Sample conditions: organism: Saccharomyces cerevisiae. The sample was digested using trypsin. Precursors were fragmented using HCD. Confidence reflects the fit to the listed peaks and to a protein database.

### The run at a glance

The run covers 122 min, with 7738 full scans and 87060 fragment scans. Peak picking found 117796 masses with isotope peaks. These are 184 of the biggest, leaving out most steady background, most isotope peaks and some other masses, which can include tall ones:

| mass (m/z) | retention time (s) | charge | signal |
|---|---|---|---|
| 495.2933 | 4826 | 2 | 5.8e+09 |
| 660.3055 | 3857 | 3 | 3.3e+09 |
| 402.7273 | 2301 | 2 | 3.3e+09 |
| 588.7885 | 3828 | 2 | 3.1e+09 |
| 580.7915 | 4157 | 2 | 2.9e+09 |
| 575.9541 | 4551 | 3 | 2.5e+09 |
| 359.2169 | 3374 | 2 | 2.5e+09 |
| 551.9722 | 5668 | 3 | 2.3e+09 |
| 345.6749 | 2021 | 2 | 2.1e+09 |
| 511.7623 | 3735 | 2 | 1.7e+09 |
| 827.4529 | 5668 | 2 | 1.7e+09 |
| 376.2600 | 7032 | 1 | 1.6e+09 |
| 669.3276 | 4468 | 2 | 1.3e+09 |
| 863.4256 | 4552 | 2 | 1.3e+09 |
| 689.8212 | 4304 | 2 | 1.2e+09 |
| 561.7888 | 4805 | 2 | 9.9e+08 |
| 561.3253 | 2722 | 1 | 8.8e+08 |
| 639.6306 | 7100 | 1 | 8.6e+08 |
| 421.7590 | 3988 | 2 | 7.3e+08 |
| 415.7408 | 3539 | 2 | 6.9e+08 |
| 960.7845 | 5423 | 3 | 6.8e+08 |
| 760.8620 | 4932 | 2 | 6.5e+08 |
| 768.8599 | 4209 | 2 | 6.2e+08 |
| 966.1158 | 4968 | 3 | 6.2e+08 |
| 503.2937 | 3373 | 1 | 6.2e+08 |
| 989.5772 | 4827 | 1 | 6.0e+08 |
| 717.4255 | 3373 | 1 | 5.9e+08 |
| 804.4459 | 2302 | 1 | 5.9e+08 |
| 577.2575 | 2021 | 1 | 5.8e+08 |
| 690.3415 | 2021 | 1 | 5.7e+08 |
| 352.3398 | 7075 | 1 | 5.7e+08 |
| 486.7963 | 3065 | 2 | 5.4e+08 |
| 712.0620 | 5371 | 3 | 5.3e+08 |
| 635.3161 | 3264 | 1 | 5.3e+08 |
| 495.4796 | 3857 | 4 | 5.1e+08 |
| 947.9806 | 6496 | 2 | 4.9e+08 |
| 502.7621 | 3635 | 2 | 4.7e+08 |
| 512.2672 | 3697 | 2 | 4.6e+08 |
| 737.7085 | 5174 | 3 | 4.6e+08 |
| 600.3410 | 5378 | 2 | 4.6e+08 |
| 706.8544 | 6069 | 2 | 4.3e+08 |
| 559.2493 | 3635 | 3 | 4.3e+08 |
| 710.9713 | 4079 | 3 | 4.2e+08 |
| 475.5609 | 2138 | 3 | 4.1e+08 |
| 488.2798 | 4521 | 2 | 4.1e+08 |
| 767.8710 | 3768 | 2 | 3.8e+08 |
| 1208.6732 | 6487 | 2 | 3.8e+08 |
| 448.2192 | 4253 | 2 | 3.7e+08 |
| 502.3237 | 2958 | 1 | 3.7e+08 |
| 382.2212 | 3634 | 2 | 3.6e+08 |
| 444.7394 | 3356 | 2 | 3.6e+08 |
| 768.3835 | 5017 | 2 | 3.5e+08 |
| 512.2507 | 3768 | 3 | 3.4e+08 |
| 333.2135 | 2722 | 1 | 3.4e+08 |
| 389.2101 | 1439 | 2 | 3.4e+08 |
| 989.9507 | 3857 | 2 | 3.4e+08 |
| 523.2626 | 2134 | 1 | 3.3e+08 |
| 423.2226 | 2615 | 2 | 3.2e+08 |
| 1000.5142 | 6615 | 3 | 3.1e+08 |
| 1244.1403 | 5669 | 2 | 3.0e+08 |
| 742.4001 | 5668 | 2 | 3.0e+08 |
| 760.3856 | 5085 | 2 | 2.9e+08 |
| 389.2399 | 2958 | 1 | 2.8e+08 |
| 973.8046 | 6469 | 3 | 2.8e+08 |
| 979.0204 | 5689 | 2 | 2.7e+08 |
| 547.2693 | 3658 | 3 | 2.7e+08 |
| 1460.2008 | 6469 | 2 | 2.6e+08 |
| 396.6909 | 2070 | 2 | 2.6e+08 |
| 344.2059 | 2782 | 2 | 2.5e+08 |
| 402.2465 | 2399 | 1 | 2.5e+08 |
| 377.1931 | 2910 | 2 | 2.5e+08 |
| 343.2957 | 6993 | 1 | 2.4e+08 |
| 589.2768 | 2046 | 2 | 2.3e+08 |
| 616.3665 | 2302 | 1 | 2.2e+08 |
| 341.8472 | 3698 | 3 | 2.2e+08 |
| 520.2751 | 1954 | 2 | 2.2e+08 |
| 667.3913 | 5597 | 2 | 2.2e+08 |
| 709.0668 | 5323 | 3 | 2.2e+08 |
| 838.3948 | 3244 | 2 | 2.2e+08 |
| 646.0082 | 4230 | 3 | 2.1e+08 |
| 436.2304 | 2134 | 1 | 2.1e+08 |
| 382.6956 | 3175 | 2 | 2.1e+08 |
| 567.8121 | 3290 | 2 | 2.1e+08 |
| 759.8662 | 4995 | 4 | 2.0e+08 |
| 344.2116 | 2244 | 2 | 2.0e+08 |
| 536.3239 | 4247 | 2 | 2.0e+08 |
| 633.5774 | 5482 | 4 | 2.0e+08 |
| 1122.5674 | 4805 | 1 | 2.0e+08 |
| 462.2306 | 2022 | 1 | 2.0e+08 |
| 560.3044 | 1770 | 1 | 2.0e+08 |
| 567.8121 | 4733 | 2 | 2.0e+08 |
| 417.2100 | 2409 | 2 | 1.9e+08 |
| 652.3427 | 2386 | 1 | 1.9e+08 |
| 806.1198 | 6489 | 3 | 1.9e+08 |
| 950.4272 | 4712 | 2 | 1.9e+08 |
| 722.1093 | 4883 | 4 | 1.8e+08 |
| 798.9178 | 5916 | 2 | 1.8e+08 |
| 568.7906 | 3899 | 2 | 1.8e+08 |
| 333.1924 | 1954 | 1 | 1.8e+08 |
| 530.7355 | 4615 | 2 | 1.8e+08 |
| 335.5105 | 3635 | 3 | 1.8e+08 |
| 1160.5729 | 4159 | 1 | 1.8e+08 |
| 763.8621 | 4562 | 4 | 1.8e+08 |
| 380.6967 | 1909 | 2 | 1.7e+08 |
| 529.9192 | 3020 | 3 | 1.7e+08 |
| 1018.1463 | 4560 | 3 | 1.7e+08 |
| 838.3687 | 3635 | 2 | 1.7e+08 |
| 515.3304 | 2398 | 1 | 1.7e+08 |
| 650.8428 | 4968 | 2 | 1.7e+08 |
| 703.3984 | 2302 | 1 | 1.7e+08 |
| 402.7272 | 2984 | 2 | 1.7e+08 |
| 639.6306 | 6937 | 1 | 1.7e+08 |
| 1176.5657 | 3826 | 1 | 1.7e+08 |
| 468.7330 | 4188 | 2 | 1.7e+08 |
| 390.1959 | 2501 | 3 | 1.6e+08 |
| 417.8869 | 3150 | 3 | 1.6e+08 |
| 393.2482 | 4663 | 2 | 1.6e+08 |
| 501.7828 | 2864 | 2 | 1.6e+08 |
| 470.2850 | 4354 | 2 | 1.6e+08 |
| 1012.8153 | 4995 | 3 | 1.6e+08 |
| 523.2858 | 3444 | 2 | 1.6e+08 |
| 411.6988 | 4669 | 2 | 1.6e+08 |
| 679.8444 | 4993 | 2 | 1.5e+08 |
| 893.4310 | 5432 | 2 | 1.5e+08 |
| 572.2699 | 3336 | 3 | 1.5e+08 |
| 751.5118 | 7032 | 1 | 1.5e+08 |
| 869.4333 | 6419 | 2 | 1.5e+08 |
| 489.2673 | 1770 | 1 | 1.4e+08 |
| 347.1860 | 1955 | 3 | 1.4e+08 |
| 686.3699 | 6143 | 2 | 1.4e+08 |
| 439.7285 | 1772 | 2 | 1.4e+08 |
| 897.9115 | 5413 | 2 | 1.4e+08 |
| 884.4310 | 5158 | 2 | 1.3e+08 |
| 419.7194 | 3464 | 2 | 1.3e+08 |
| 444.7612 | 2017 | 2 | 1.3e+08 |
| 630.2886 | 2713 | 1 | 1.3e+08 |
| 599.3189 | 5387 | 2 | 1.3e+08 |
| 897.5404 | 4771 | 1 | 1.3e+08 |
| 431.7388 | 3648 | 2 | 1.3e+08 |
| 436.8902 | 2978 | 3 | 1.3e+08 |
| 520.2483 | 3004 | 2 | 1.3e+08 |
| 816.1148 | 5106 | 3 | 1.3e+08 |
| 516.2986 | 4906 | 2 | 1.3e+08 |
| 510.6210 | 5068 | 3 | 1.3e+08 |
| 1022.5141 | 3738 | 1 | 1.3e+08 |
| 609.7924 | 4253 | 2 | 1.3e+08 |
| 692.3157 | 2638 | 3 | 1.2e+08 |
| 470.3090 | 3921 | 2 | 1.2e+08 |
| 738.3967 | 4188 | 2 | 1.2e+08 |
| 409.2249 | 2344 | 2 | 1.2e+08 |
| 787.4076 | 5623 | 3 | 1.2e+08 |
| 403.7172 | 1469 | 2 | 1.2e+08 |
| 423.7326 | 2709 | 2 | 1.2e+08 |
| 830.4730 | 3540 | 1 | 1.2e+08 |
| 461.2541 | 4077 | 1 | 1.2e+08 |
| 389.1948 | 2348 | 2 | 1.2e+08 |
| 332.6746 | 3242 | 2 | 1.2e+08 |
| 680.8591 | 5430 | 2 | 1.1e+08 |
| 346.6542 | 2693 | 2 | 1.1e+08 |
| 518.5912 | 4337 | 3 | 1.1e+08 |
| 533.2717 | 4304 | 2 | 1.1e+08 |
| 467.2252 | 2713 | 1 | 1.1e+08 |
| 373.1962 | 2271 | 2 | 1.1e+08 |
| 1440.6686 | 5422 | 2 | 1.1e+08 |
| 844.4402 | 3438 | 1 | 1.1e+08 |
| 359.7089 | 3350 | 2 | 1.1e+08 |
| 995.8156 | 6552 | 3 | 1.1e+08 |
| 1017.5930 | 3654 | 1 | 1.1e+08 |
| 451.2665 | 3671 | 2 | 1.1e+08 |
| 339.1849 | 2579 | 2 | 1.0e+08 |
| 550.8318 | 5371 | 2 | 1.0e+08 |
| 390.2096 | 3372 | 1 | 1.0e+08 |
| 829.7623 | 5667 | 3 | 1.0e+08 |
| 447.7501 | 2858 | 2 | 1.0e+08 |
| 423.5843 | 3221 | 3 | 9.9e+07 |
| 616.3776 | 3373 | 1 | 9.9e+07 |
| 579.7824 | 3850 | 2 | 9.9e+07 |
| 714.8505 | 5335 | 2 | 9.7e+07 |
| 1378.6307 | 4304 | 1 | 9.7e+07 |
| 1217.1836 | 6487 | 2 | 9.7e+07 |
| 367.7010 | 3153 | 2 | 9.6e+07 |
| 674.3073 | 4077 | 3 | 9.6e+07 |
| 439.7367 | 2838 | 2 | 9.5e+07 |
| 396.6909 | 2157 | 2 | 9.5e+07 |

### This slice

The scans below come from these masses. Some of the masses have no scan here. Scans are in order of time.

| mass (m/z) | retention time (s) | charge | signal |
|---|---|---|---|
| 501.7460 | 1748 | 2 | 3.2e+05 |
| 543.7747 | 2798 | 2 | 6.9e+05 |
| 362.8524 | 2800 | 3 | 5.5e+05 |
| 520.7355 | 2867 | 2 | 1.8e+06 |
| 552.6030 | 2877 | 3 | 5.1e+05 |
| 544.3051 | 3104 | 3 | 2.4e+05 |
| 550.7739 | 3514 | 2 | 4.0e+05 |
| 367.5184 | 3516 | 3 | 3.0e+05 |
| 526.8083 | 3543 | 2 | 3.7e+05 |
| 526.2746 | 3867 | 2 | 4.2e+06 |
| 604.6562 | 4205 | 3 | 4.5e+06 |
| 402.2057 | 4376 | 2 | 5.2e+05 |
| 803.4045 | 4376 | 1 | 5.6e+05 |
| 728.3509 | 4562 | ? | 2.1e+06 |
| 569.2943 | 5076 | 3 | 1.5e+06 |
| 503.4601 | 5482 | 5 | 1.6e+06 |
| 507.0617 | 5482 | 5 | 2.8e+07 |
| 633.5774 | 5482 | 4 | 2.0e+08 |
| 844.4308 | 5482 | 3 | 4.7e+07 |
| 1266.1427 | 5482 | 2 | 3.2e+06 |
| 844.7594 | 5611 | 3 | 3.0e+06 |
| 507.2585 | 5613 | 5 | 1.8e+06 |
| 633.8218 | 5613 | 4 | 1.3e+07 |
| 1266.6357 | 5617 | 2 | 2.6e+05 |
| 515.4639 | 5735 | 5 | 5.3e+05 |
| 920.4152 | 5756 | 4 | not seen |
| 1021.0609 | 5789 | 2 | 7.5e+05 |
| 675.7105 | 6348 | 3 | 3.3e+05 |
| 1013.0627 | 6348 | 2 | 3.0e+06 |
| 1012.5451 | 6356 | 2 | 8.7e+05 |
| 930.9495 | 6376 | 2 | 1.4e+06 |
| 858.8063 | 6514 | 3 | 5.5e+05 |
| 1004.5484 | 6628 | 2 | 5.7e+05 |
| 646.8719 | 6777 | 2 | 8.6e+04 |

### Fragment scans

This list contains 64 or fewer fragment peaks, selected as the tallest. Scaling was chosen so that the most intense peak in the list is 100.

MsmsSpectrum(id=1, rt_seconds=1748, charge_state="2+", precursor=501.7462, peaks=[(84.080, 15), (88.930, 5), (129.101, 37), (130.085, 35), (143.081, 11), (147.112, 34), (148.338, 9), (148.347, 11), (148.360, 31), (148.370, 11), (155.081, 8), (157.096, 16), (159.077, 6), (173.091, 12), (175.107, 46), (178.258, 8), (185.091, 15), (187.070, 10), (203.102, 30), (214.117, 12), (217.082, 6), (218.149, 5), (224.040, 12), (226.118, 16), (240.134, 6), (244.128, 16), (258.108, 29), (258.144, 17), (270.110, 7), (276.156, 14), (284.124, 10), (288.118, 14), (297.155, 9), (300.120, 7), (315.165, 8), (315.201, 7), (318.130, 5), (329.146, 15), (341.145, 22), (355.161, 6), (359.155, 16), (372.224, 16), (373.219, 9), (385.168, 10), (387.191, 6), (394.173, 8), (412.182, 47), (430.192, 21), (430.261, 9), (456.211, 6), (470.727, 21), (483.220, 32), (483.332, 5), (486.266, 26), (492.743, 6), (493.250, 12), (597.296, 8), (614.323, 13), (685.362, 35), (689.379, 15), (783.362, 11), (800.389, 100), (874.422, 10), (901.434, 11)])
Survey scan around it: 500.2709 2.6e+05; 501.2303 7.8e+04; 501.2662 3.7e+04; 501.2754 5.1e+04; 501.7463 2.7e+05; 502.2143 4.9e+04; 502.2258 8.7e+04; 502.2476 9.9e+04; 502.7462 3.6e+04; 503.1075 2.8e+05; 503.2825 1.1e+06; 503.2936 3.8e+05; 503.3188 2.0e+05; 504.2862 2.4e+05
Labelled peaks: 147.112 -> y1 +K; 218.149 -> y2 +A; 315.201 -> y3 +P; 372.224 -> y4 +G; 486.266 -> y5 +N; 614.323 -> y6 +Q; 685.362 -> y7 +A; 800.389 -> y8 +D; 901.434 -> y9 +T; 203.102 -> b2 +TT; 318.130 -> b3 +D; 129.101 -> y1-H2O; 130.085 -> y1-NH3; 597.296 -> y6-NH3; 783.362 -> y8-NH3; 185.091 -> b2-H2O; 300.120 -> b3-H2O; 175.107 -> a2; 492.743 -> parent-H2O++; 226.118 -> internal GPA; 270.110 -> internal TDA-H2O; 288.118 -> internal TDA; 84.080 -> K-NH3 immonium
Sequence: TTDAQNGPAK - very strong, 99%

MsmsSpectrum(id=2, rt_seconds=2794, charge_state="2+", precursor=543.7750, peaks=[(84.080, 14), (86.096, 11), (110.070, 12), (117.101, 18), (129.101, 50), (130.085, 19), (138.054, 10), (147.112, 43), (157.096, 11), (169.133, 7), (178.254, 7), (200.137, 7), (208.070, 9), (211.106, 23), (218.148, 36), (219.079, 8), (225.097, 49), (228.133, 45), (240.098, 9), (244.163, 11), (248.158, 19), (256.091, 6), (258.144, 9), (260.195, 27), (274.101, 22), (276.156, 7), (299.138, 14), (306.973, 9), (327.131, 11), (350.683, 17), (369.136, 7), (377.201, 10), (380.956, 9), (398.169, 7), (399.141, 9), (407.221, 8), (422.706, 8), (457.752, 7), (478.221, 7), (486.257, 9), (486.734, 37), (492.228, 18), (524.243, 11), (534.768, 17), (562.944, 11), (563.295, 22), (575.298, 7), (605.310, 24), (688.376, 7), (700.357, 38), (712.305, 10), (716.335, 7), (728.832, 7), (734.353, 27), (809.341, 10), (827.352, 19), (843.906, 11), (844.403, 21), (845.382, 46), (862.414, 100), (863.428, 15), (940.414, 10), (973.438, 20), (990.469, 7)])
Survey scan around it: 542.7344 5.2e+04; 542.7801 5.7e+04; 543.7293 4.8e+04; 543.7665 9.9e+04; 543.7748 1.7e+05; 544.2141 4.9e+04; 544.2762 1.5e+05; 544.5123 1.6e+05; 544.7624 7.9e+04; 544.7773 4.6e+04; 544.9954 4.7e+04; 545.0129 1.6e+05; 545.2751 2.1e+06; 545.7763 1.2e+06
Labelled peaks: 147.112 -> y1 +K; 260.195 -> y2 +L; 563.295 -> y5 +SSE; 700.357 -> y6 +H; 350.683 -> y6++; 407.221 -> y7++ +I; 457.752 -> y8++ +T; 486.257 -> y9++ +G; 274.101 -> b3 +DGT; 524.243 -> b5 +IH; 827.352 -> b8 +SSE; 129.101 -> y1-H2O; 130.085 -> y1-NH3; 256.091 -> b3-H2O; 809.341 -> b8-H2O; 534.768 -> parent-H2O++; 84.080 -> K-NH3 immonium; 86.096 -> L/I immonium; 110.070 -> H immonium
Sequence: DGTIHSSELK - very strong, 99%

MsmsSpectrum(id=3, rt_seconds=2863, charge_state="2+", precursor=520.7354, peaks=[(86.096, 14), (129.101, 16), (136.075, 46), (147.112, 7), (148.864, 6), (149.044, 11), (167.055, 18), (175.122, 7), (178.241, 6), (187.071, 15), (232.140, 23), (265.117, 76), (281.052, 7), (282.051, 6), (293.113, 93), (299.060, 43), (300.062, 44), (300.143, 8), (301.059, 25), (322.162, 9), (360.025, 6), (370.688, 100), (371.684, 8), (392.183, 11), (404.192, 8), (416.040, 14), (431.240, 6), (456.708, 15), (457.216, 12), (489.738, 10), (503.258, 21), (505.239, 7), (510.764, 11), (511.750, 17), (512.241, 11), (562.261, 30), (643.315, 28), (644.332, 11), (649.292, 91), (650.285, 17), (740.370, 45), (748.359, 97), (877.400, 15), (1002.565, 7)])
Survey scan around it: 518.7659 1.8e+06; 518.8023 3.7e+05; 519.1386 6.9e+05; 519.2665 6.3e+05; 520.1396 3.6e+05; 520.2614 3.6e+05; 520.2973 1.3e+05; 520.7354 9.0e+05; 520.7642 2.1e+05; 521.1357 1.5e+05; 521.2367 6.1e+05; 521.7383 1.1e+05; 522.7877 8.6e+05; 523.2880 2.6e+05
Labelled peaks: 175.122 -> y1 +R; 232.140 -> y2 +G; 404.192 -> y4 +GD; 505.239 -> y5 +T; 562.261 -> y6 +G; 649.292 -> y7 +S; 748.359 -> y8 +V; 877.400 -> y9 +E; 293.113 -> b2 +YE; 392.183 -> b3 +V; 265.117 -> a2; 136.075 -> Y immonium
Sequence: YEVSGTGDGR - very strong, 99%

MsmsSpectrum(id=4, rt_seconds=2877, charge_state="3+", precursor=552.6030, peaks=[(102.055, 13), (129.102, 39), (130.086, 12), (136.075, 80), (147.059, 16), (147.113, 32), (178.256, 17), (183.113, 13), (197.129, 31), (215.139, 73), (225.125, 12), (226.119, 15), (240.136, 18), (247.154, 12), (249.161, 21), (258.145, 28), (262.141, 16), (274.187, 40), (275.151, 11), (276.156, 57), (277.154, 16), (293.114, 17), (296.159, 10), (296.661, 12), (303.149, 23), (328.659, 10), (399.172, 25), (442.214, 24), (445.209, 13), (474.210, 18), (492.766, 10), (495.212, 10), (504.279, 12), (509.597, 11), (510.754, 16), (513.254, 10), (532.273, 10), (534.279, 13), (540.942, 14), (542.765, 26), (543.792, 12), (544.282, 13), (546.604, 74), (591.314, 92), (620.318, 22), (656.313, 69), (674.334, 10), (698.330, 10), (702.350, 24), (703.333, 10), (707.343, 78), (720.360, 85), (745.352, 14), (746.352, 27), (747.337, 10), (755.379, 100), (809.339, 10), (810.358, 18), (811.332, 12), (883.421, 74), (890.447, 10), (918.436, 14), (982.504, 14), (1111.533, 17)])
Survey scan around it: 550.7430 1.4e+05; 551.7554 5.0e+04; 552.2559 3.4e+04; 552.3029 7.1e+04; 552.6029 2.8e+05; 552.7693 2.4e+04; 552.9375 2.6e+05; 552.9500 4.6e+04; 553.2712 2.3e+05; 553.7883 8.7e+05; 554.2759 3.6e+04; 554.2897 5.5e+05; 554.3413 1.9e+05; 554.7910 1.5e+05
Labelled peaks: 147.113 -> y1 +K; 262.141 -> y2 +D; 504.279 -> y4 +NK; 591.314 -> y5 +S; 296.159 -> y5++; 720.360 -> y6 +E; 883.421 -> y7 +Y; 442.214 -> y7++; 1111.533 -> y9 +EV; 620.318 -> y10++ +K; 707.343 -> y11++ +C[+71.0371]; 129.102 -> y1-H2O; 130.086 -> y1-NH3; 702.350 -> y6-H2O; 703.333 -> y6-NH3; 698.330 -> y11-H2O++; 225.125 -> b2-H2O; 399.172 -> b3-H2O; 656.313 -> b5-H2O; 328.659 -> b5-H2O++; 755.379 -> b6-H2O; 918.436 -> b7-H2O; 746.352 -> b12-H2O++; 102.055 -> a1; 215.139 -> a2; 546.604 -> parent-H2O+++; 240.136 -> internal KE-H2O; 258.145 -> internal KE; 293.114 -> internal YE; 303.149 -> internal C[+71.0371]K; 445.209 -> internal SNKD; 136.075 -> Y immonium
Sequence: EIC[+71.0371]KEVYESNKDK - strong, 90%

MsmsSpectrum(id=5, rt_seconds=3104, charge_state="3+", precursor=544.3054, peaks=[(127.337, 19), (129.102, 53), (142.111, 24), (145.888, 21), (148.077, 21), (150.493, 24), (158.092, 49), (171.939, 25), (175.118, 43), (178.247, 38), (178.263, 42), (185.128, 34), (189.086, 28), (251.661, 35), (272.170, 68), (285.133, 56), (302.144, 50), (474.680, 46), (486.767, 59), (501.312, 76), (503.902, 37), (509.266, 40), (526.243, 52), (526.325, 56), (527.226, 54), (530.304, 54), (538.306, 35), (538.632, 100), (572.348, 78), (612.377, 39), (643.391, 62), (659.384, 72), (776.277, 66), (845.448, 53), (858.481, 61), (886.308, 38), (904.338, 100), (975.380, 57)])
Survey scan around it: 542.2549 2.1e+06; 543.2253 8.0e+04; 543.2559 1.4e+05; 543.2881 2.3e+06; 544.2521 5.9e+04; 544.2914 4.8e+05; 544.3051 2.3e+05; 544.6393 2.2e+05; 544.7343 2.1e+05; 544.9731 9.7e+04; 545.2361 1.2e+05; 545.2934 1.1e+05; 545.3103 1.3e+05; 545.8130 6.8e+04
Labelled peaks: 175.118 -> y1 +R; 272.170 -> y2 +P; 501.312 -> y4 +TK; 572.348 -> y5 +A; 659.384 -> y6 +S; 530.304 -> b4; 643.391 -> b5 +I; 858.481 -> b7 +TN; 486.767 -> b8++ +N; 158.092 -> y1-NH3; 538.306 -> parent-H2O+++; 538.632 -> parent-NH3+++
Sequence: YRPIITNNSATKPR - very strong, 99%

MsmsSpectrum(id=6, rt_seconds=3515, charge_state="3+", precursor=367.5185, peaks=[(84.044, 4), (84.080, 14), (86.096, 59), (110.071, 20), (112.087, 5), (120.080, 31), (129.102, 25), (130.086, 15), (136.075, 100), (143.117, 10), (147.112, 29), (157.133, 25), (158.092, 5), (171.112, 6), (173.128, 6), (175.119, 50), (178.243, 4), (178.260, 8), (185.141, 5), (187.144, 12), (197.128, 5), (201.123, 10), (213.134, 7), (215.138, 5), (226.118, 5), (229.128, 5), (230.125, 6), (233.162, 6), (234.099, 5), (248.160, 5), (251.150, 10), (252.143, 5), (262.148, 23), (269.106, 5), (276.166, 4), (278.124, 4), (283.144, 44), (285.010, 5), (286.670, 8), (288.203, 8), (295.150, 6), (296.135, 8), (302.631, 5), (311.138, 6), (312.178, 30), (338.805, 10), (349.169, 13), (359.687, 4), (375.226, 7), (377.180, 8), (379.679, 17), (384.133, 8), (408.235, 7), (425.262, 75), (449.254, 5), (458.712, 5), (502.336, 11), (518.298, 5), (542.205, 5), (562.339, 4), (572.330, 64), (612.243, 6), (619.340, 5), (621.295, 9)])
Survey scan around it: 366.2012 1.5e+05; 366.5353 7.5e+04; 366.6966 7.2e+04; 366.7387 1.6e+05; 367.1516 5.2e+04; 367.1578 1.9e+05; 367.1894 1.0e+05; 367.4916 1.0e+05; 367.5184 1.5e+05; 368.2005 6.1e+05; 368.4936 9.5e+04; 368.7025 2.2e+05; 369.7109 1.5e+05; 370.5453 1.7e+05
Labelled peaks: 147.112 -> y1 +K; 375.226 -> y3 +ID; 621.295 -> y5 +MD; 379.679 -> y6++ +H; 458.712 -> y8++ +GT; 129.102 -> y1-H2O; 130.086 -> y1-NH3; 302.631 -> y5-NH3++; 157.133 -> a2; 278.124 -> internal GTH-H2O; 296.135 -> internal GTH; 384.133 -> internal HMD; 84.080 -> K-NH3 immonium; 86.096 -> L/I immonium; 110.071 -> H immonium
Sequence: ALGTHMDIDK - very strong, 99%

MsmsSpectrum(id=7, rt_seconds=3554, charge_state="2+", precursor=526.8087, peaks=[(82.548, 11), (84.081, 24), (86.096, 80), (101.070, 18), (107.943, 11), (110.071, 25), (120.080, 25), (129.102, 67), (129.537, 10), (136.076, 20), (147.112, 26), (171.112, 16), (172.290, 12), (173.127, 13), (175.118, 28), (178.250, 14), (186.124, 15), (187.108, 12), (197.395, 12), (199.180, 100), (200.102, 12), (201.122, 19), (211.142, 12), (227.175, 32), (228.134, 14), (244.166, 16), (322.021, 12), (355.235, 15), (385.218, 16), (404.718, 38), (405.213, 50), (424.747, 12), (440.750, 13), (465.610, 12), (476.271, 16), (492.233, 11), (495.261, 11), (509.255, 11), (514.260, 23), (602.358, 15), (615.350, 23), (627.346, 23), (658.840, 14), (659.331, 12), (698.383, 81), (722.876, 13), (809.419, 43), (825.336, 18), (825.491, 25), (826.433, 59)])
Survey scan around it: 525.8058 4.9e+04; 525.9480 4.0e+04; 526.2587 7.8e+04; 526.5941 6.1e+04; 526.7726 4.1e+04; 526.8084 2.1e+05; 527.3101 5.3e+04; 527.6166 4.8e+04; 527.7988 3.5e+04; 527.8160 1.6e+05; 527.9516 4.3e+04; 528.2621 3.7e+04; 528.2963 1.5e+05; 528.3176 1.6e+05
Labelled peaks: 147.112 -> y1 +K; 385.218 -> y3 +TH; 514.260 -> y4 +E; 627.346 -> y5 +I; 698.383 -> y6 +A; 826.433 -> y7 +Q; 227.175 -> b2 +LL; 355.235 -> b3 +Q; 129.102 -> y1-H2O; 809.419 -> y7-NH3; 404.718 -> y7-H2O++; 405.213 -> y7-NH3++; 199.180 -> a2; 200.102 -> internal QA; 84.081 -> K-NH3 immonium; 86.096 -> L/I immonium; 101.070 -> Q immonium; 110.071 -> H immonium
Sequence: LLQAIETHK - very strong, 99%

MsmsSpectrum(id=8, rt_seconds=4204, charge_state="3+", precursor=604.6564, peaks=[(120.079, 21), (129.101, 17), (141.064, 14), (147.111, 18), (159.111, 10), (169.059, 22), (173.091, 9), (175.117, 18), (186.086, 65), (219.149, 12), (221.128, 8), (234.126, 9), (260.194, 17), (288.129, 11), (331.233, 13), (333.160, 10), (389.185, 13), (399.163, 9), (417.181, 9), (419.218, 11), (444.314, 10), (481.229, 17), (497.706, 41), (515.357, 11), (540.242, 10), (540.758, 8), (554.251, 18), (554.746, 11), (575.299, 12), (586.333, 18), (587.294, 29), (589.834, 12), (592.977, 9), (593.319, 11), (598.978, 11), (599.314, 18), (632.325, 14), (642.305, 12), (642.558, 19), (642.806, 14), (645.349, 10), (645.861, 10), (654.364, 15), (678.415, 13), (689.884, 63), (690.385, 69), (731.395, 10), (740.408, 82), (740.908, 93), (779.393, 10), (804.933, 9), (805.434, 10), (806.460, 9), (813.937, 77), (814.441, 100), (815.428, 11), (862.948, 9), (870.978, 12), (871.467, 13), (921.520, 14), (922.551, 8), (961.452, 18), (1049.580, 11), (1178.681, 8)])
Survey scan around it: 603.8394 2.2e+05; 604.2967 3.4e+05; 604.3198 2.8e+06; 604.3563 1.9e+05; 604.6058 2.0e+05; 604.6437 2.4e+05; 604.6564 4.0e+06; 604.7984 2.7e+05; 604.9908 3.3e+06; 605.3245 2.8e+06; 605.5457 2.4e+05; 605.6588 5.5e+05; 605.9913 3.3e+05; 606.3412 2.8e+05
Labelled peaks: 147.111 -> y1 +K; 260.194 -> y2 +L; 331.233 -> y3 +A; 444.314 -> y4 +L; 515.357 -> y5 +A; 678.415 -> y6 +Y; 1178.681 -> y10; 589.834 -> y10++; 654.364 -> y11++ +E; 689.884 -> y12++ +A; 740.408 -> y13++ +T; 813.937 -> y14++ +F; 870.978 -> y15++ +N; 186.086 -> b2 +AN; 333.160 -> b3 +F; 129.101 -> y1-H2O; 645.349 -> y11-H2O++; 645.861 -> y11-NH3++; 731.395 -> y13-H2O++; 804.933 -> y14-H2O++; 805.434 -> y14-NH3++; 169.059 -> b2-NH3; 417.181 -> b4-NH3; 598.978 -> parent-NH3+++; 173.091 -> internal TA; 120.079 -> F immonium; 599.314 -> parent-NH3+++ isotope; 690.385 -> y12++ isotope; 740.908 -> y13++ isotope; 814.441 -> y14++ isotope
Sequence: ANFTAEEKDKYALALK - very strong, 99%

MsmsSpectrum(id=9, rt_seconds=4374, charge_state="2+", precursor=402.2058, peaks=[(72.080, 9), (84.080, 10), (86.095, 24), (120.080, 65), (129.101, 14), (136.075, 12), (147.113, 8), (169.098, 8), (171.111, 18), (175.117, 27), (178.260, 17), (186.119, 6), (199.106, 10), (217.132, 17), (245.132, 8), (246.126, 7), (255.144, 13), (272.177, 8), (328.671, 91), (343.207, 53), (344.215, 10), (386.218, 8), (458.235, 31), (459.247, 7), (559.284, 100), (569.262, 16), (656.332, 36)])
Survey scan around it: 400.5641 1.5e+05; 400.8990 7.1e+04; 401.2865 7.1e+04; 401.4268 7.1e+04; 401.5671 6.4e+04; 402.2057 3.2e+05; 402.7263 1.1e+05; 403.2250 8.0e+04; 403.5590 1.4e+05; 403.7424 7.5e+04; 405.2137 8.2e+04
Labelled peaks: 175.117 -> y1 +R; 272.177 -> y2 +P; 343.207 -> y3 +A; 458.235 -> y4 +D; 559.284 -> y5 +T; 656.332 -> y6 +P; 328.671 -> y6++; 245.132 -> b2 +FP; 255.144 -> y2-NH3; 217.132 -> a2; 169.098 -> internal AP; 171.111 -> internal PT-CO; 199.106 -> internal PT; 120.080 -> F immonium
Sequence: FPTDAPR - very strong, 99%

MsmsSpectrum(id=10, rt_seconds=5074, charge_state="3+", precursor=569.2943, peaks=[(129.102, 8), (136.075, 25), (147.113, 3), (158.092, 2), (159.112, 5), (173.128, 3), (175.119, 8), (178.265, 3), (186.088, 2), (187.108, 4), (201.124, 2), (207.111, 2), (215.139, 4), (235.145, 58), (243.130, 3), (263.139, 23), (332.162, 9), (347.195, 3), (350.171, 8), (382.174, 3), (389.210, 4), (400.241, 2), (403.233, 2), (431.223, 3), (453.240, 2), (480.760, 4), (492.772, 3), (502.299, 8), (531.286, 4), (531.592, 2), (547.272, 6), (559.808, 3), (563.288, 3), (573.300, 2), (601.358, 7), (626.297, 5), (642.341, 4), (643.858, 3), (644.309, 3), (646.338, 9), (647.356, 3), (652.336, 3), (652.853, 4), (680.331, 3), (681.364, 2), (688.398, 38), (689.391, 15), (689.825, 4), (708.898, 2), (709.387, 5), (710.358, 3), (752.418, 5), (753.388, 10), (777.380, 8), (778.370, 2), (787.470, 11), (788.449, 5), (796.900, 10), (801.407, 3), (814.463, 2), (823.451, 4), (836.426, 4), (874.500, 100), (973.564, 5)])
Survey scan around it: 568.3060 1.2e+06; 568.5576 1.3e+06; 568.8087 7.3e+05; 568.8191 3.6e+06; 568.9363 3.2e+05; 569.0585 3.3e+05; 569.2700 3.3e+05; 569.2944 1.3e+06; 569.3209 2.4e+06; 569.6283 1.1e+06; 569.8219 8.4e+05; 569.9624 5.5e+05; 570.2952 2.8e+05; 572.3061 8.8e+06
Labelled peaks: 147.113 -> y1 +K; 347.195 -> y3 +AE; 547.272 -> y5 +AE; 646.338 -> y6 +V; 777.380 -> y7 +M; 453.240 -> y8++ +K; 753.388 -> y13++; 796.900 -> y14++ +S; 201.124 -> b2 +LS; 801.407 -> b7; 129.102 -> y1-H2O; 680.331 -> y12-H2O++; 173.128 -> a2; 563.288 -> parent-H2O+++
Sequence: LSKEDIDKMVAEAEK - strong, 90%

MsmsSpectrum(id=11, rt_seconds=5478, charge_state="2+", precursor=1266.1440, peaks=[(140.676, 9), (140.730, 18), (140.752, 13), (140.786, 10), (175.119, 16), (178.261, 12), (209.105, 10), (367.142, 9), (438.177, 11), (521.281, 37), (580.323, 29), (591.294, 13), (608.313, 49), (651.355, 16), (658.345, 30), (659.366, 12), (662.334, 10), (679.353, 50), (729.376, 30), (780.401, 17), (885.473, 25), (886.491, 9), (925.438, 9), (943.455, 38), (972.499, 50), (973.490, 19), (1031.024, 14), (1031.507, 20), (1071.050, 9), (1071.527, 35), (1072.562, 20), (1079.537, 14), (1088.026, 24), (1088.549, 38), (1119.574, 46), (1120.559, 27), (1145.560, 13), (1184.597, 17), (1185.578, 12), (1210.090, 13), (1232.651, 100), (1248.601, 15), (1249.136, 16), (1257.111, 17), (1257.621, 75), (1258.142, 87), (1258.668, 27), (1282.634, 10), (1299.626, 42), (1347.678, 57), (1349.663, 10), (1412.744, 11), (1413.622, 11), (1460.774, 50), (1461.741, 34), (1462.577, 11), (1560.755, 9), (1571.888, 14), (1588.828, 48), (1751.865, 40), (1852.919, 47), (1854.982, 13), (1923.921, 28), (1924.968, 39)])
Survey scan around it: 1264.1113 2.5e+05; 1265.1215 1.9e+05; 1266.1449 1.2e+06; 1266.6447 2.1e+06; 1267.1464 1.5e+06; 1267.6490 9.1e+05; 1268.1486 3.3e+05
Labelled peaks: 175.119 -> y1 +R; 521.281 -> y5; 658.345 -> y6 +H; 729.376 -> y7 +A; 885.473 -> y9 +GV; 972.499 -> y10 +S; 1119.574 -> y11 +F; 1232.651 -> y12 +L; 1347.678 -> y13 +D; 1460.774 -> y14 +L; 1588.828 -> y15 +Q; 1751.865 -> y16 +Y; 1852.919 -> y17 +T; 1031.024 -> y19++ +HA; 1088.026 -> y20++ +N; 1145.560 -> y21++ +D; 608.313 -> b5; 679.353 -> b6 +A; 780.401 -> b7 +T; 943.455 -> b8 +Y; 1071.527 -> b9 +Q; 1184.597 -> b10 +L; 1299.626 -> b11 +D; 1412.744 -> b12 +L; 1079.537 -> y20-NH3++; 591.294 -> b5-NH3; 662.334 -> b6-NH3; 925.438 -> b8-H2O; 580.323 -> a5; 651.355 -> a6; 1257.621 -> parent-NH3++; 209.105 -> internal HA
Sequence: LKDNHATYQLDLFSGVAHGFAAR - very strong, 99%

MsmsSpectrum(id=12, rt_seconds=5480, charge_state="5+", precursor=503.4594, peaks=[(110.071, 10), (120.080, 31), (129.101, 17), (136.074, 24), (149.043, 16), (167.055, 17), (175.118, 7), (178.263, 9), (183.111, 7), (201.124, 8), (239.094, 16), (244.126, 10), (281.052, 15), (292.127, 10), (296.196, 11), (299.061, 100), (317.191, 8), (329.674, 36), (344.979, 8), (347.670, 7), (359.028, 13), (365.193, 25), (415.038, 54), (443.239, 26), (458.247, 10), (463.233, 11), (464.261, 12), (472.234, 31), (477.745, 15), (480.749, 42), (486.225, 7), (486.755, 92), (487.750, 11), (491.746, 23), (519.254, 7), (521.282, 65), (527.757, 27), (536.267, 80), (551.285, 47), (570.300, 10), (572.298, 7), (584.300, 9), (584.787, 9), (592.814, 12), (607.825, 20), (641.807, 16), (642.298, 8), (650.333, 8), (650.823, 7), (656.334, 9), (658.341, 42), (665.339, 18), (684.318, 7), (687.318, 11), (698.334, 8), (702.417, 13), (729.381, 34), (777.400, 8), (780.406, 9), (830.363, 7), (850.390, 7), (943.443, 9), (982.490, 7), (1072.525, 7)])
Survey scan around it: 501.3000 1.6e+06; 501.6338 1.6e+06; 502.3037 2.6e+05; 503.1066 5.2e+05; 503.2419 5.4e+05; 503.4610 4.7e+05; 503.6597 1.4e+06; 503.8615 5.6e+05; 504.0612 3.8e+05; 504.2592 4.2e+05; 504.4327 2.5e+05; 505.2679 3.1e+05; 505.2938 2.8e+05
Compared with scan 11, the neutral mass is about 18.01 Da lighter. Shared peaks include that scan's b7, y1, y5, y6 and y7.
Labelled peaks: 175.118 -> y1 +R; 317.191 -> y3 +AA; 464.261 -> y4 +F; 521.282 -> y5 +G; 658.341 -> y6 +H; 329.674 -> y6++; 729.381 -> y7 +A; 365.193 -> y7++; 443.239 -> y9++ +GV; 477.745 -> y10++ +S[Dehydrated]; 551.285 -> y11++ +F; 607.825 -> y12++ +L; 665.339 -> y13++ +D; 780.406 -> b7; 472.234 -> b8++ +Y; 536.267 -> b9++ +Q; 592.814 -> b10++ +L; 656.334 -> y13-H2O++; 777.400 -> y15-NH3++; 463.233 -> b8-H2O++; 527.757 -> b9-NH3++; 584.300 -> b10-NH3++; 641.807 -> b11-NH3++; 292.127 -> internal YQ; 110.071 -> H immonium; 120.080 -> F immonium; 136.074 -> Y immonium
Sequence: LKDNHATYQLDLFS[Dehydrated]GVAHGFAAR - strong, 85%

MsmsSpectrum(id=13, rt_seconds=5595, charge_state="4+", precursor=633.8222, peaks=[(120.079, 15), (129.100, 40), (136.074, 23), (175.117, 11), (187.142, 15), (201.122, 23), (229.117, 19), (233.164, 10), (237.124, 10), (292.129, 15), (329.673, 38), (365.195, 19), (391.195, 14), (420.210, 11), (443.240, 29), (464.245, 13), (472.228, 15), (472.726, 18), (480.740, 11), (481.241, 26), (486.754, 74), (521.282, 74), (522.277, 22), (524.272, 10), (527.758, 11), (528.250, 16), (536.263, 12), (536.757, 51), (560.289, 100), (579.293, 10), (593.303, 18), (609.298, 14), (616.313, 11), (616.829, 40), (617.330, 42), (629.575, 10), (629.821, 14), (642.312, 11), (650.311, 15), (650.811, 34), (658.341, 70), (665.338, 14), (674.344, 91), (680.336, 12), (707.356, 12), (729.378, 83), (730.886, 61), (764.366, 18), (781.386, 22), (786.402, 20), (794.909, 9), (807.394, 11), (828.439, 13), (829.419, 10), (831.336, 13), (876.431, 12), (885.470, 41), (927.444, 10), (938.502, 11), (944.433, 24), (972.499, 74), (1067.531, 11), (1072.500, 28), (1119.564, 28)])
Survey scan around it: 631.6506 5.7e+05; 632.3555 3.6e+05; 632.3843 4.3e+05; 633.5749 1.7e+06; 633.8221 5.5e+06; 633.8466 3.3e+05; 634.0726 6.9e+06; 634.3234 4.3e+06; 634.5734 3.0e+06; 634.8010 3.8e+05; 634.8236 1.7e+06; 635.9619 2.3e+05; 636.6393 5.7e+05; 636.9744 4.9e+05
Relative to scan 11, this peptide measures about 0.99 Da heavier. Shared peaks include that scan's y1, y5, y6, y7, y9, y10 and y11. Shifted by that mass: scan 11's b5 to 609.298, b6 to 680.336, b7 to 781.386, b8 to 944.433, b9 to 1072.500.
Labelled peaks: 175.117 -> y1 +R; 521.282 -> y5; 658.341 -> y6 +H; 329.673 -> y6++; 729.378 -> y7 +A; 365.195 -> y7++; 828.439 -> y8 +V; 885.470 -> y9 +G; 443.240 -> y9++; 972.499 -> y10 +S; 486.754 -> y10++; 1119.564 -> y11 +F; 560.289 -> y11++; 616.829 -> y12++ +L; 674.344 -> y13++ +D; 730.886 -> y14++ +L; 794.909 -> y15++ +Q; 764.366 -> y21+++; 609.298 -> b5; 680.336 -> b6 +A; 781.386 -> b7 +T; 391.195 -> b7++; 944.433 -> b8 +Y; 472.726 -> b8++; 1072.500 -> b9 +Q; 536.757 -> b9++; 593.303 -> b10++ +L; 650.811 -> b11++ +D; 707.356 -> b12++ +L; 665.338 -> y13-H2O++; 786.402 -> y15-NH3++; 527.758 -> b9-H2O++; 528.250 -> b9-NH3++; 201.122 -> internal LD-CO; 229.117 -> internal LD; 292.129 -> internal YQ; 120.079 -> F immonium; 136.074 -> Y immonium; 617.330 -> y12++ isotope
Sequence: LKDN[Deamidated]HATYQLDLFSGVAHGFAAR - strong, 95%

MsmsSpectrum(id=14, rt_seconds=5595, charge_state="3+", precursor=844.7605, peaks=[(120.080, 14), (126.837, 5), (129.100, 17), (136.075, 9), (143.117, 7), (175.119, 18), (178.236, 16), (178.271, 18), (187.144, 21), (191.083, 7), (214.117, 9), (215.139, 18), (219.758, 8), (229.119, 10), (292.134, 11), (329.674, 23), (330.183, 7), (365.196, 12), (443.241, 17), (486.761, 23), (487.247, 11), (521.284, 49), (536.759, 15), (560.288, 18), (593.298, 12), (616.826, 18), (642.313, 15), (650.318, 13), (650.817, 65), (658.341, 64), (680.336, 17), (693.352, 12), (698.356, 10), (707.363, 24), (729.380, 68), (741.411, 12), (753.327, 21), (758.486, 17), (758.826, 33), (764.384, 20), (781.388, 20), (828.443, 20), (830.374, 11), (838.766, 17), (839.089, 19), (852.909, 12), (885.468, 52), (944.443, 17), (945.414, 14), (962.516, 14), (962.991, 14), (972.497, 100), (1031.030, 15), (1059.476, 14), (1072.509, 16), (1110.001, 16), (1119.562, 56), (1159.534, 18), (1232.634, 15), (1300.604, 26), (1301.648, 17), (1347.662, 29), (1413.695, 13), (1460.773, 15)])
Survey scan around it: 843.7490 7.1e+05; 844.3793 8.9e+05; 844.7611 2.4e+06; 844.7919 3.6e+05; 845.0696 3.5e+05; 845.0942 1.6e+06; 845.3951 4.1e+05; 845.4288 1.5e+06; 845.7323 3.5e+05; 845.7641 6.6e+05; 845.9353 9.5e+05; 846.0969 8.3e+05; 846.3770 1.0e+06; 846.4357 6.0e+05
The same neutral mass as scan 13, in a different charge state and at about the same time. Shared peaks include scan 13's y8, y9, y9++, y10, y10++, y11, y11++ and y12++.
Labelled peaks: 175.119 -> y1 +R; 521.284 -> y5; 658.341 -> y6 +H; 329.674 -> y6++; 729.380 -> y7 +A; 365.196 -> y7++; 828.443 -> y8 +V; 885.468 -> y9 +G; 443.241 -> y9++; 972.497 -> y10 +S; 486.761 -> y10++; 1119.562 -> y11 +F; 560.288 -> y11++; 1232.634 -> y12 +L; 616.826 -> y12++; 1347.662 -> y13 +D; 1460.773 -> y14 +L; 1031.030 -> y19++; 680.336 -> b6; 781.388 -> b7 +T; 944.443 -> b8 +Y; 1072.509 -> b9 +Q; 536.759 -> b9++; 593.298 -> b10++ +L; 1300.604 -> b11 +D; 650.817 -> b11++; 1413.695 -> b12 +L; 707.363 -> b12++; 852.909 -> b15++ +FSG; 698.356 -> b12-H2O++; 838.766 -> parent-H2O+++; 839.089 -> parent-NH3+++; 229.119 -> internal LD; 120.080 -> F immonium; 136.075 -> Y immonium
Sequence: LKDN[Deamidated]HATYQLDLFSGVAHGFAAR - strong, 90%

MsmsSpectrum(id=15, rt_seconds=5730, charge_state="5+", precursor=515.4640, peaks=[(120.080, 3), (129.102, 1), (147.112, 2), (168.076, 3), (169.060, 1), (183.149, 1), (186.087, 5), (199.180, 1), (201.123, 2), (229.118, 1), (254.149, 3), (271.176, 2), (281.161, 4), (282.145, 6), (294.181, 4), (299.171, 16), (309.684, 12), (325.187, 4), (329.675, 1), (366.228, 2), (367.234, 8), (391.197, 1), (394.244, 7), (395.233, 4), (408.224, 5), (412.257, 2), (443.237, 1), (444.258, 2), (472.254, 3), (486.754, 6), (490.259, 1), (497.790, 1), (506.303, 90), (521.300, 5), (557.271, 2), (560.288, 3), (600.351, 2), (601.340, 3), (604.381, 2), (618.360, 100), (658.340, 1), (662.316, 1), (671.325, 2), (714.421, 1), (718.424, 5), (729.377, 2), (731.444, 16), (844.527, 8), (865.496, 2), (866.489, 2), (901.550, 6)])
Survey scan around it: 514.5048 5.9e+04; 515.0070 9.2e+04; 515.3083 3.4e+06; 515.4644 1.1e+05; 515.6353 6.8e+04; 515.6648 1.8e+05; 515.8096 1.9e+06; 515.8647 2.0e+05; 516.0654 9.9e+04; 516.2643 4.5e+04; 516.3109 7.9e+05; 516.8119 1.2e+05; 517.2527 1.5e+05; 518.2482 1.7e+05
Labelled peaks: nothing assigned
Sequence: no confident match

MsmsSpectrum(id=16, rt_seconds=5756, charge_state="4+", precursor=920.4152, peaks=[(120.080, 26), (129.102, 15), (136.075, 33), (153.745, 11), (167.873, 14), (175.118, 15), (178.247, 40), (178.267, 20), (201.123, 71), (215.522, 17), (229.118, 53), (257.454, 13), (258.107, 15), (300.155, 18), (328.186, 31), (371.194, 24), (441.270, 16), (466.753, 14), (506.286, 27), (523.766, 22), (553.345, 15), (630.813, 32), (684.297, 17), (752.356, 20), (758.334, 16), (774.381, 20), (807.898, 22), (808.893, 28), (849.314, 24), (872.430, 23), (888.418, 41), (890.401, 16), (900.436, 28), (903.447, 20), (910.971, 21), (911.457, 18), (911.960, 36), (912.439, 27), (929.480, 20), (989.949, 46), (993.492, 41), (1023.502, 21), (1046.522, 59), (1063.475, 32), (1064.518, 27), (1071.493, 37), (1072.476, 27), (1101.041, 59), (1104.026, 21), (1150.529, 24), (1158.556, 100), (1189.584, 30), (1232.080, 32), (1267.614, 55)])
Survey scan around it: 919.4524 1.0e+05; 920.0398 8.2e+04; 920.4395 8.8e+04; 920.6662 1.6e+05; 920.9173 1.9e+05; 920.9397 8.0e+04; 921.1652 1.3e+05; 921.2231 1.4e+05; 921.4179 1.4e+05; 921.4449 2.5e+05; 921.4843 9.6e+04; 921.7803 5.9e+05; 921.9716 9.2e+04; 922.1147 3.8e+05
Labelled peaks: 175.118 -> y1 +R; 506.286 -> y4 +PHP; 900.436 -> y7 +HQE; 989.949 -> y16++; 1071.493 -> y17++ +Y; 201.123 -> b2 +LS; 888.418 -> b8; 120.080 -> F immonium; 136.075 -> Y immonium
Sequence: LSENEAMIYTNDGVYGNMNC[+71.0371]ILFDHQEPHPR - weak, 60%

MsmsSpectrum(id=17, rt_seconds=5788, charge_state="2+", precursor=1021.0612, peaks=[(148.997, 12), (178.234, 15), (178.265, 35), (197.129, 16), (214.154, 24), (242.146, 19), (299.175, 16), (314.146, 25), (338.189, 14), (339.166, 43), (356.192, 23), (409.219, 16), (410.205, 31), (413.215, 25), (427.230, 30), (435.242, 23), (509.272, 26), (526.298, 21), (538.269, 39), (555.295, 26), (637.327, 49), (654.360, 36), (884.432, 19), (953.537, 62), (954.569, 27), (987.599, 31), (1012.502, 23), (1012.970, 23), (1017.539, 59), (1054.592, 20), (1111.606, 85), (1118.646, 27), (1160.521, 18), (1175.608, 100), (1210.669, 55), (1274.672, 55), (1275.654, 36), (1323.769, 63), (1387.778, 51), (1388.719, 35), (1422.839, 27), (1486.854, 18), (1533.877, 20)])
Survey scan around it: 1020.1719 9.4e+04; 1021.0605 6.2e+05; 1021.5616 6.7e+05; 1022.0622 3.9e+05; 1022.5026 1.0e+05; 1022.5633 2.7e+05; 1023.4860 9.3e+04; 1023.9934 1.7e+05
Labelled peaks: 435.242 -> y3 +LM[Oxidation]R; 1017.539 -> y9; 509.272 -> y9++; 1175.608 -> y11 +GT; 1274.672 -> y12 +V; 1387.778 -> y13 +I; 1486.854 -> y14 +V; 242.146 -> b2 +QI; 356.192 -> b3 +N; 427.230 -> b4 +A; 555.295 -> b5 +Q; 654.360 -> b6 +V; 953.537 -> y9-CH4SO; 1054.592 -> y10-CH4SO; 1111.606 -> y11-CH4SO; 1323.769 -> y13-CH4SO; 1422.839 -> y14-CH4SO; 338.189 -> b3-H2O; 339.166 -> b3-NH3; 409.219 -> b4-H2O; 410.205 -> b4-NH3; 538.269 -> b5-NH3; 637.327 -> b6-NH3; 214.154 -> a2; 314.146 -> internal NAQ; 413.215 -> internal NAQV
Sequence: QINAQVIVGTPGTVLDLM[Oxidation]R - very strong, 99%

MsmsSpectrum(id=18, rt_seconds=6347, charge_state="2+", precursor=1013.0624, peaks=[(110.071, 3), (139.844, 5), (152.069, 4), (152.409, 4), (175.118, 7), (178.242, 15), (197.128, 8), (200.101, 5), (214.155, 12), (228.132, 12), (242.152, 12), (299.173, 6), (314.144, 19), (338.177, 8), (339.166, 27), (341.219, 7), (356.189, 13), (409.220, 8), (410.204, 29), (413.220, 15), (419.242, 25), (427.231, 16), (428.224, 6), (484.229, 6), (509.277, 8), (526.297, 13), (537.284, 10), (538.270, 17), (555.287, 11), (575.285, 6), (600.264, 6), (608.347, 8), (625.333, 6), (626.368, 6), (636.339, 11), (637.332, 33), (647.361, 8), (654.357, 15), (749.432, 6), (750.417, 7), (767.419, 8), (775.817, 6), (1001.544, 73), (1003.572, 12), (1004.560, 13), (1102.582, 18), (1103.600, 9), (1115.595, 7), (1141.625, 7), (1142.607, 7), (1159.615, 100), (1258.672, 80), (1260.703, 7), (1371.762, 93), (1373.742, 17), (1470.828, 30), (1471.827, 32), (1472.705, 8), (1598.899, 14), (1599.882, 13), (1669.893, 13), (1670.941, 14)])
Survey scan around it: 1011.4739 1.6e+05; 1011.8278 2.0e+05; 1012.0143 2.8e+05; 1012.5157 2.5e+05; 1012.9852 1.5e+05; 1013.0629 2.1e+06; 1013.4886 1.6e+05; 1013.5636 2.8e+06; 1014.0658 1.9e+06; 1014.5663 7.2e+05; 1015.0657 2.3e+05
Against scan 17, this peptide measures about 16.00 Da lighter. The peaks in common include that scan's b2, b3, b4, b5 and b6. Shifted by that mass: that scan's y3 to 419.242, y9 to 1001.544, y11 to 1159.615, y12 to 1258.672, y13 to 1371.762.
Labelled peaks: 175.118 -> y1 +R; 419.242 -> y3 +LM; 647.361 -> y5 +LD; 1001.544 -> y9; 1102.582 -> y10 +T; 1159.615 -> y11 +G; 1258.672 -> y12 +V; 1371.762 -> y13 +I; 1470.828 -> y14 +V; 1598.899 -> y15 +Q; 242.152 -> b2 +QI; 356.189 -> b3 +N; 427.231 -> b4 +A; 555.287 -> b5 +Q; 654.357 -> b6 +V; 1142.607 -> y11-NH3; 338.177 -> b3-H2O; 339.166 -> b3-NH3; 409.220 -> b4-H2O; 410.204 -> b4-NH3; 537.284 -> b5-H2O; 538.270 -> b5-NH3; 636.339 -> b6-H2O; 637.332 -> b6-NH3; 749.432 -> b7-H2O; 750.417 -> b7-NH3; 1103.600 -> b11-H2O; 214.155 -> a2; 1004.560 -> parent-NH3++; 200.101 -> internal AQ; 228.132 -> internal IN; 299.173 -> internal INA; 314.144 -> internal NAQ; 341.219 -> internal QVI; 1471.827 -> y14 isotope
Sequence: QINAQVIVGTPGTVLDLMR - very strong, 99%

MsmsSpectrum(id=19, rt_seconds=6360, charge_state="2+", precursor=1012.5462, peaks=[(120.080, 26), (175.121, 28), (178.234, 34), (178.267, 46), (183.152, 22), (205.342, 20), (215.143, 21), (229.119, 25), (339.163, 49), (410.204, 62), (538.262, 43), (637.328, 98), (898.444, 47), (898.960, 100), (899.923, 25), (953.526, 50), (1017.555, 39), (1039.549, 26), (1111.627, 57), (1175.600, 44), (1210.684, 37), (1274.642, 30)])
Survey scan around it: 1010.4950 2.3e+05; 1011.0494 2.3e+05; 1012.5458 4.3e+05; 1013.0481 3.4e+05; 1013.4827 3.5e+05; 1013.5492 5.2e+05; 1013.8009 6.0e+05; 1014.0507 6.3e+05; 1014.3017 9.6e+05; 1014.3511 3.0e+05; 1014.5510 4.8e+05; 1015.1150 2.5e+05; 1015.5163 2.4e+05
Compared with scan 17, the neutral mass is about 17.03 Da lighter. Recurring here: scan 17's y9 and y11. Shifted by that mass: scan 17's b3 to 339.163, b4 to 410.204, b5 to 538.262, b6 to 637.328.
Labelled peaks: 175.121 -> y1 +R; 1017.555 -> y9; 1175.600 -> y11 +GT; 339.163 -> b3 +[Gln->pyro-Glu]-QIN; 410.204 -> b4 +A; 538.262 -> b5 +Q; 637.328 -> b6 +V; 1210.684 -> y12-CH4SO
Sequence: [Gln->pyro-Glu]-QINAQVIVGTPGTVLDLM[Oxidation]R - strong, 90%

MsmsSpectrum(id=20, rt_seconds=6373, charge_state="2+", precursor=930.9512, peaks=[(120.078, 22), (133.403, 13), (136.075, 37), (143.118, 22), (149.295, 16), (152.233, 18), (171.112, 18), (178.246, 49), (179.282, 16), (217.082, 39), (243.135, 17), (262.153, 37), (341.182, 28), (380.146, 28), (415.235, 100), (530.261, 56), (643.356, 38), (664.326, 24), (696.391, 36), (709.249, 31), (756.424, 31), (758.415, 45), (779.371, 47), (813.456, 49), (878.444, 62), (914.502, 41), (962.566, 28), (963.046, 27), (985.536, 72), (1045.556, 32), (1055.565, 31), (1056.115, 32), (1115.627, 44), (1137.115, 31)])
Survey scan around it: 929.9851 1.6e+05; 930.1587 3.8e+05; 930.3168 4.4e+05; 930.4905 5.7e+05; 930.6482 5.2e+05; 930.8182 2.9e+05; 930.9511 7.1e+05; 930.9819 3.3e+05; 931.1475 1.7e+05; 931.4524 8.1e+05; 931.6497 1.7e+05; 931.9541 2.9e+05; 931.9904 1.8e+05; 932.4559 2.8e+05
Labelled peaks: 262.153 -> y2 +SR; 415.235 -> b5; 530.261 -> b6 +D
Sequence: TGGKADIM[Oxidation]ELLNHSDSR with an M+1 precursor - weak, 45%

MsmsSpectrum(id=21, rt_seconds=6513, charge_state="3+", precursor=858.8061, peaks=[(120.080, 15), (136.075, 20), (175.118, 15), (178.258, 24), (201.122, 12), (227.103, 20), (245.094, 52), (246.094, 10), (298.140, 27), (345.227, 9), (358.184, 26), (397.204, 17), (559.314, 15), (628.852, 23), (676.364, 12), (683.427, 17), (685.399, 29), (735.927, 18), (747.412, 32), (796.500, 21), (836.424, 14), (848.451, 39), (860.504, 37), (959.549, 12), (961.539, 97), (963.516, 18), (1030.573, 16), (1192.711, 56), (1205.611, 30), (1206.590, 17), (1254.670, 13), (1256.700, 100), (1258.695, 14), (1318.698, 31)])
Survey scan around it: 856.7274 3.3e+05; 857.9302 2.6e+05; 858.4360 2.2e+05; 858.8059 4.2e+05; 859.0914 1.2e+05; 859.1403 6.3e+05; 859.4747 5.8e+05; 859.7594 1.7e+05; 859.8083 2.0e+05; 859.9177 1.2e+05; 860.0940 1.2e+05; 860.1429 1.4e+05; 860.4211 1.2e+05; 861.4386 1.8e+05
Labelled peaks: 175.118 -> y1 +R; 345.227 -> y3 +VA; 747.412 -> y7; 860.504 -> y8 +I; 1256.700 -> y12; 628.852 -> y12++; 685.399 -> b7; 848.451 -> b8 +Y; 961.539 -> b9 +L; 1205.611 -> b11 +PM[Oxidation]; 1318.698 -> b12 +I; 796.500 -> y8-CH4SO; 201.122 -> internal TV; 227.103 -> internal PE; 245.094 -> internal PM[Oxidation]; 298.140 -> internal PEA; 136.075 -> Y immonium
Sequence: KGDTVAIYLPM[Oxidation]IPEAVIAM[Oxidation]LAVAR - strong, 90%

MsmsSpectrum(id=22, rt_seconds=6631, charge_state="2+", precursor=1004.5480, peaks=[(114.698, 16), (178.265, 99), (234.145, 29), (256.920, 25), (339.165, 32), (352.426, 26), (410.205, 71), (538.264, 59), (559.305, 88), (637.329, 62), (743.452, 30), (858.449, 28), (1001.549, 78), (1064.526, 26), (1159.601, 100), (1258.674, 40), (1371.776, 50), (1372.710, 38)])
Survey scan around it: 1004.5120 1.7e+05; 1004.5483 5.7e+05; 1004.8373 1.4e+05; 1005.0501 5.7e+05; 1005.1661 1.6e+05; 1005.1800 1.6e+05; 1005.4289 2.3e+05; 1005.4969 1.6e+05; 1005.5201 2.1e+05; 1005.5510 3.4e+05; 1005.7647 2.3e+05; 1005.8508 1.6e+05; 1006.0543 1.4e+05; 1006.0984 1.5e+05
Compared with scan 19, the neutral mass is about 16.00 Da lighter. Shared peaks include that scan's b3, b4, b5 and b6. Shifted by that mass: scan 19's y9 to 1001.549, y11 to 1159.601.
Labelled peaks: 1001.549 -> y9; 1159.601 -> y11 +GT; 1258.674 -> y12 +V; 1371.776 -> y13 +I; 339.165 -> b3 +[Gln->pyro-Glu]-QIN; 410.205 -> b4 +A; 538.264 -> b5 +Q; 637.329 -> b6 +V
Sequence: [Gln->pyro-Glu]-QINAQVIVGTPGTVLDLMR - strong, 90%

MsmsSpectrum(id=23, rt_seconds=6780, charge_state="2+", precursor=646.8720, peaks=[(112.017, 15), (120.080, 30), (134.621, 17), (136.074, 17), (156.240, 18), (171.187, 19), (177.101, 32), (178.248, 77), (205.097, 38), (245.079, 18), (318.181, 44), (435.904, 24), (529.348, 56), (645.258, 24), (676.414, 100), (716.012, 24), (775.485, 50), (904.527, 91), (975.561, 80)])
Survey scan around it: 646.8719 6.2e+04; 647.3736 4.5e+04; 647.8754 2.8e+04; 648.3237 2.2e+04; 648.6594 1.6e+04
Labelled peaks: 904.527 -> y8; 975.561 -> y9 +A; 205.097 -> b2 +GF; 318.181 -> b3 +I; 177.101 -> a2; 120.080 -> F immonium; 136.074 -> Y immonium
Sequence: GFIAIVPGYISR - moderate, 75%

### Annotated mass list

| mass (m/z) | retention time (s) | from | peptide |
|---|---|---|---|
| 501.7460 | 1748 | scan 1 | TTDAQNGPAK |
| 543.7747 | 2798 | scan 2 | DGTIHSSELK |
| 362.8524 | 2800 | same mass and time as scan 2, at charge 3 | DGTIHSSELK |
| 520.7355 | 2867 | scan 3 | YEVSGTGDGR |
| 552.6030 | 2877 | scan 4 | EIC[+71.0371]KEVYESNKDK |
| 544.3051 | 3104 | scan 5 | YRPIITNNSATKPR |
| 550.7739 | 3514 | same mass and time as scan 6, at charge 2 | ALGTHMDIDK |
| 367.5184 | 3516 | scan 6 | ALGTHMDIDK |
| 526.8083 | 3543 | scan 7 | LLQAIETHK |
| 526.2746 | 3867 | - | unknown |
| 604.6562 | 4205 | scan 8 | ANFTAEEKDKYALALK |
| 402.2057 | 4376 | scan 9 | FPTDAPR |
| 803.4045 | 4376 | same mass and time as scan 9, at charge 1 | FPTDAPR |
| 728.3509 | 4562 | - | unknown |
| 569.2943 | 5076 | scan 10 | LSKEDIDKMVAEAEK |
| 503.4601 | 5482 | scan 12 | LKDNHATYQLDLFS[Dehydrated]GVAHGFAAR |
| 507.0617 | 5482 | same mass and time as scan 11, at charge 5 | LKDNHATYQLDLFSGVAHGFAAR |
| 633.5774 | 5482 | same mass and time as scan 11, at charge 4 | LKDNHATYQLDLFSGVAHGFAAR |
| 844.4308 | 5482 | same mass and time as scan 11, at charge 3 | LKDNHATYQLDLFSGVAHGFAAR |
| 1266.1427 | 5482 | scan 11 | LKDNHATYQLDLFSGVAHGFAAR |
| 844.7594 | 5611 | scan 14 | LKDN[Deamidated]HATYQLDLFSGVAHGFAAR |
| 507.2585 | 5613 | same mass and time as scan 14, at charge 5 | LKDN[Deamidated]HATYQLDLFSGVAHGFAAR |
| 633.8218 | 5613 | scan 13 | LKDN[Deamidated]HATYQLDLFSGVAHGFAAR |
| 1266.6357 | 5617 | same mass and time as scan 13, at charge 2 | LKDN[Deamidated]HATYQLDLFSGVAHGFAAR |
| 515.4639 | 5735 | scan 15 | unknown |
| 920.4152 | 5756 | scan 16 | LSENEAMIYTNDGVYGNMNC[+71.0371]ILFDHQEPHPR (uncertain) |
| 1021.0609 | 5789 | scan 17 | QINAQVIVGTPGTVLDLM[Oxidation]R |
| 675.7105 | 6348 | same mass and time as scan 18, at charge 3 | QINAQVIVGTPGTVLDLMR |
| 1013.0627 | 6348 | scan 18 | QINAQVIVGTPGTVLDLMR |
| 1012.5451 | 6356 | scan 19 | [Gln->pyro-Glu]-QINAQVIVGTPGTVLDLM[Oxidation]R |
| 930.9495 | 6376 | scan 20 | TGGKADIM[Oxidation]ELLNHSDSR with an M+1 precursor (only a guess) |
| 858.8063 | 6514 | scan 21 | KGDTVAIYLPM[Oxidation]IPEAVIAM[Oxidation]LAVAR |
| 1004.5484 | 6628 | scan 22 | [Gln->pyro-Glu]-QINAQVIVGTPGTVLDLMR |
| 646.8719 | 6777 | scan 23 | GFIAIVPGYISR (uncertain) |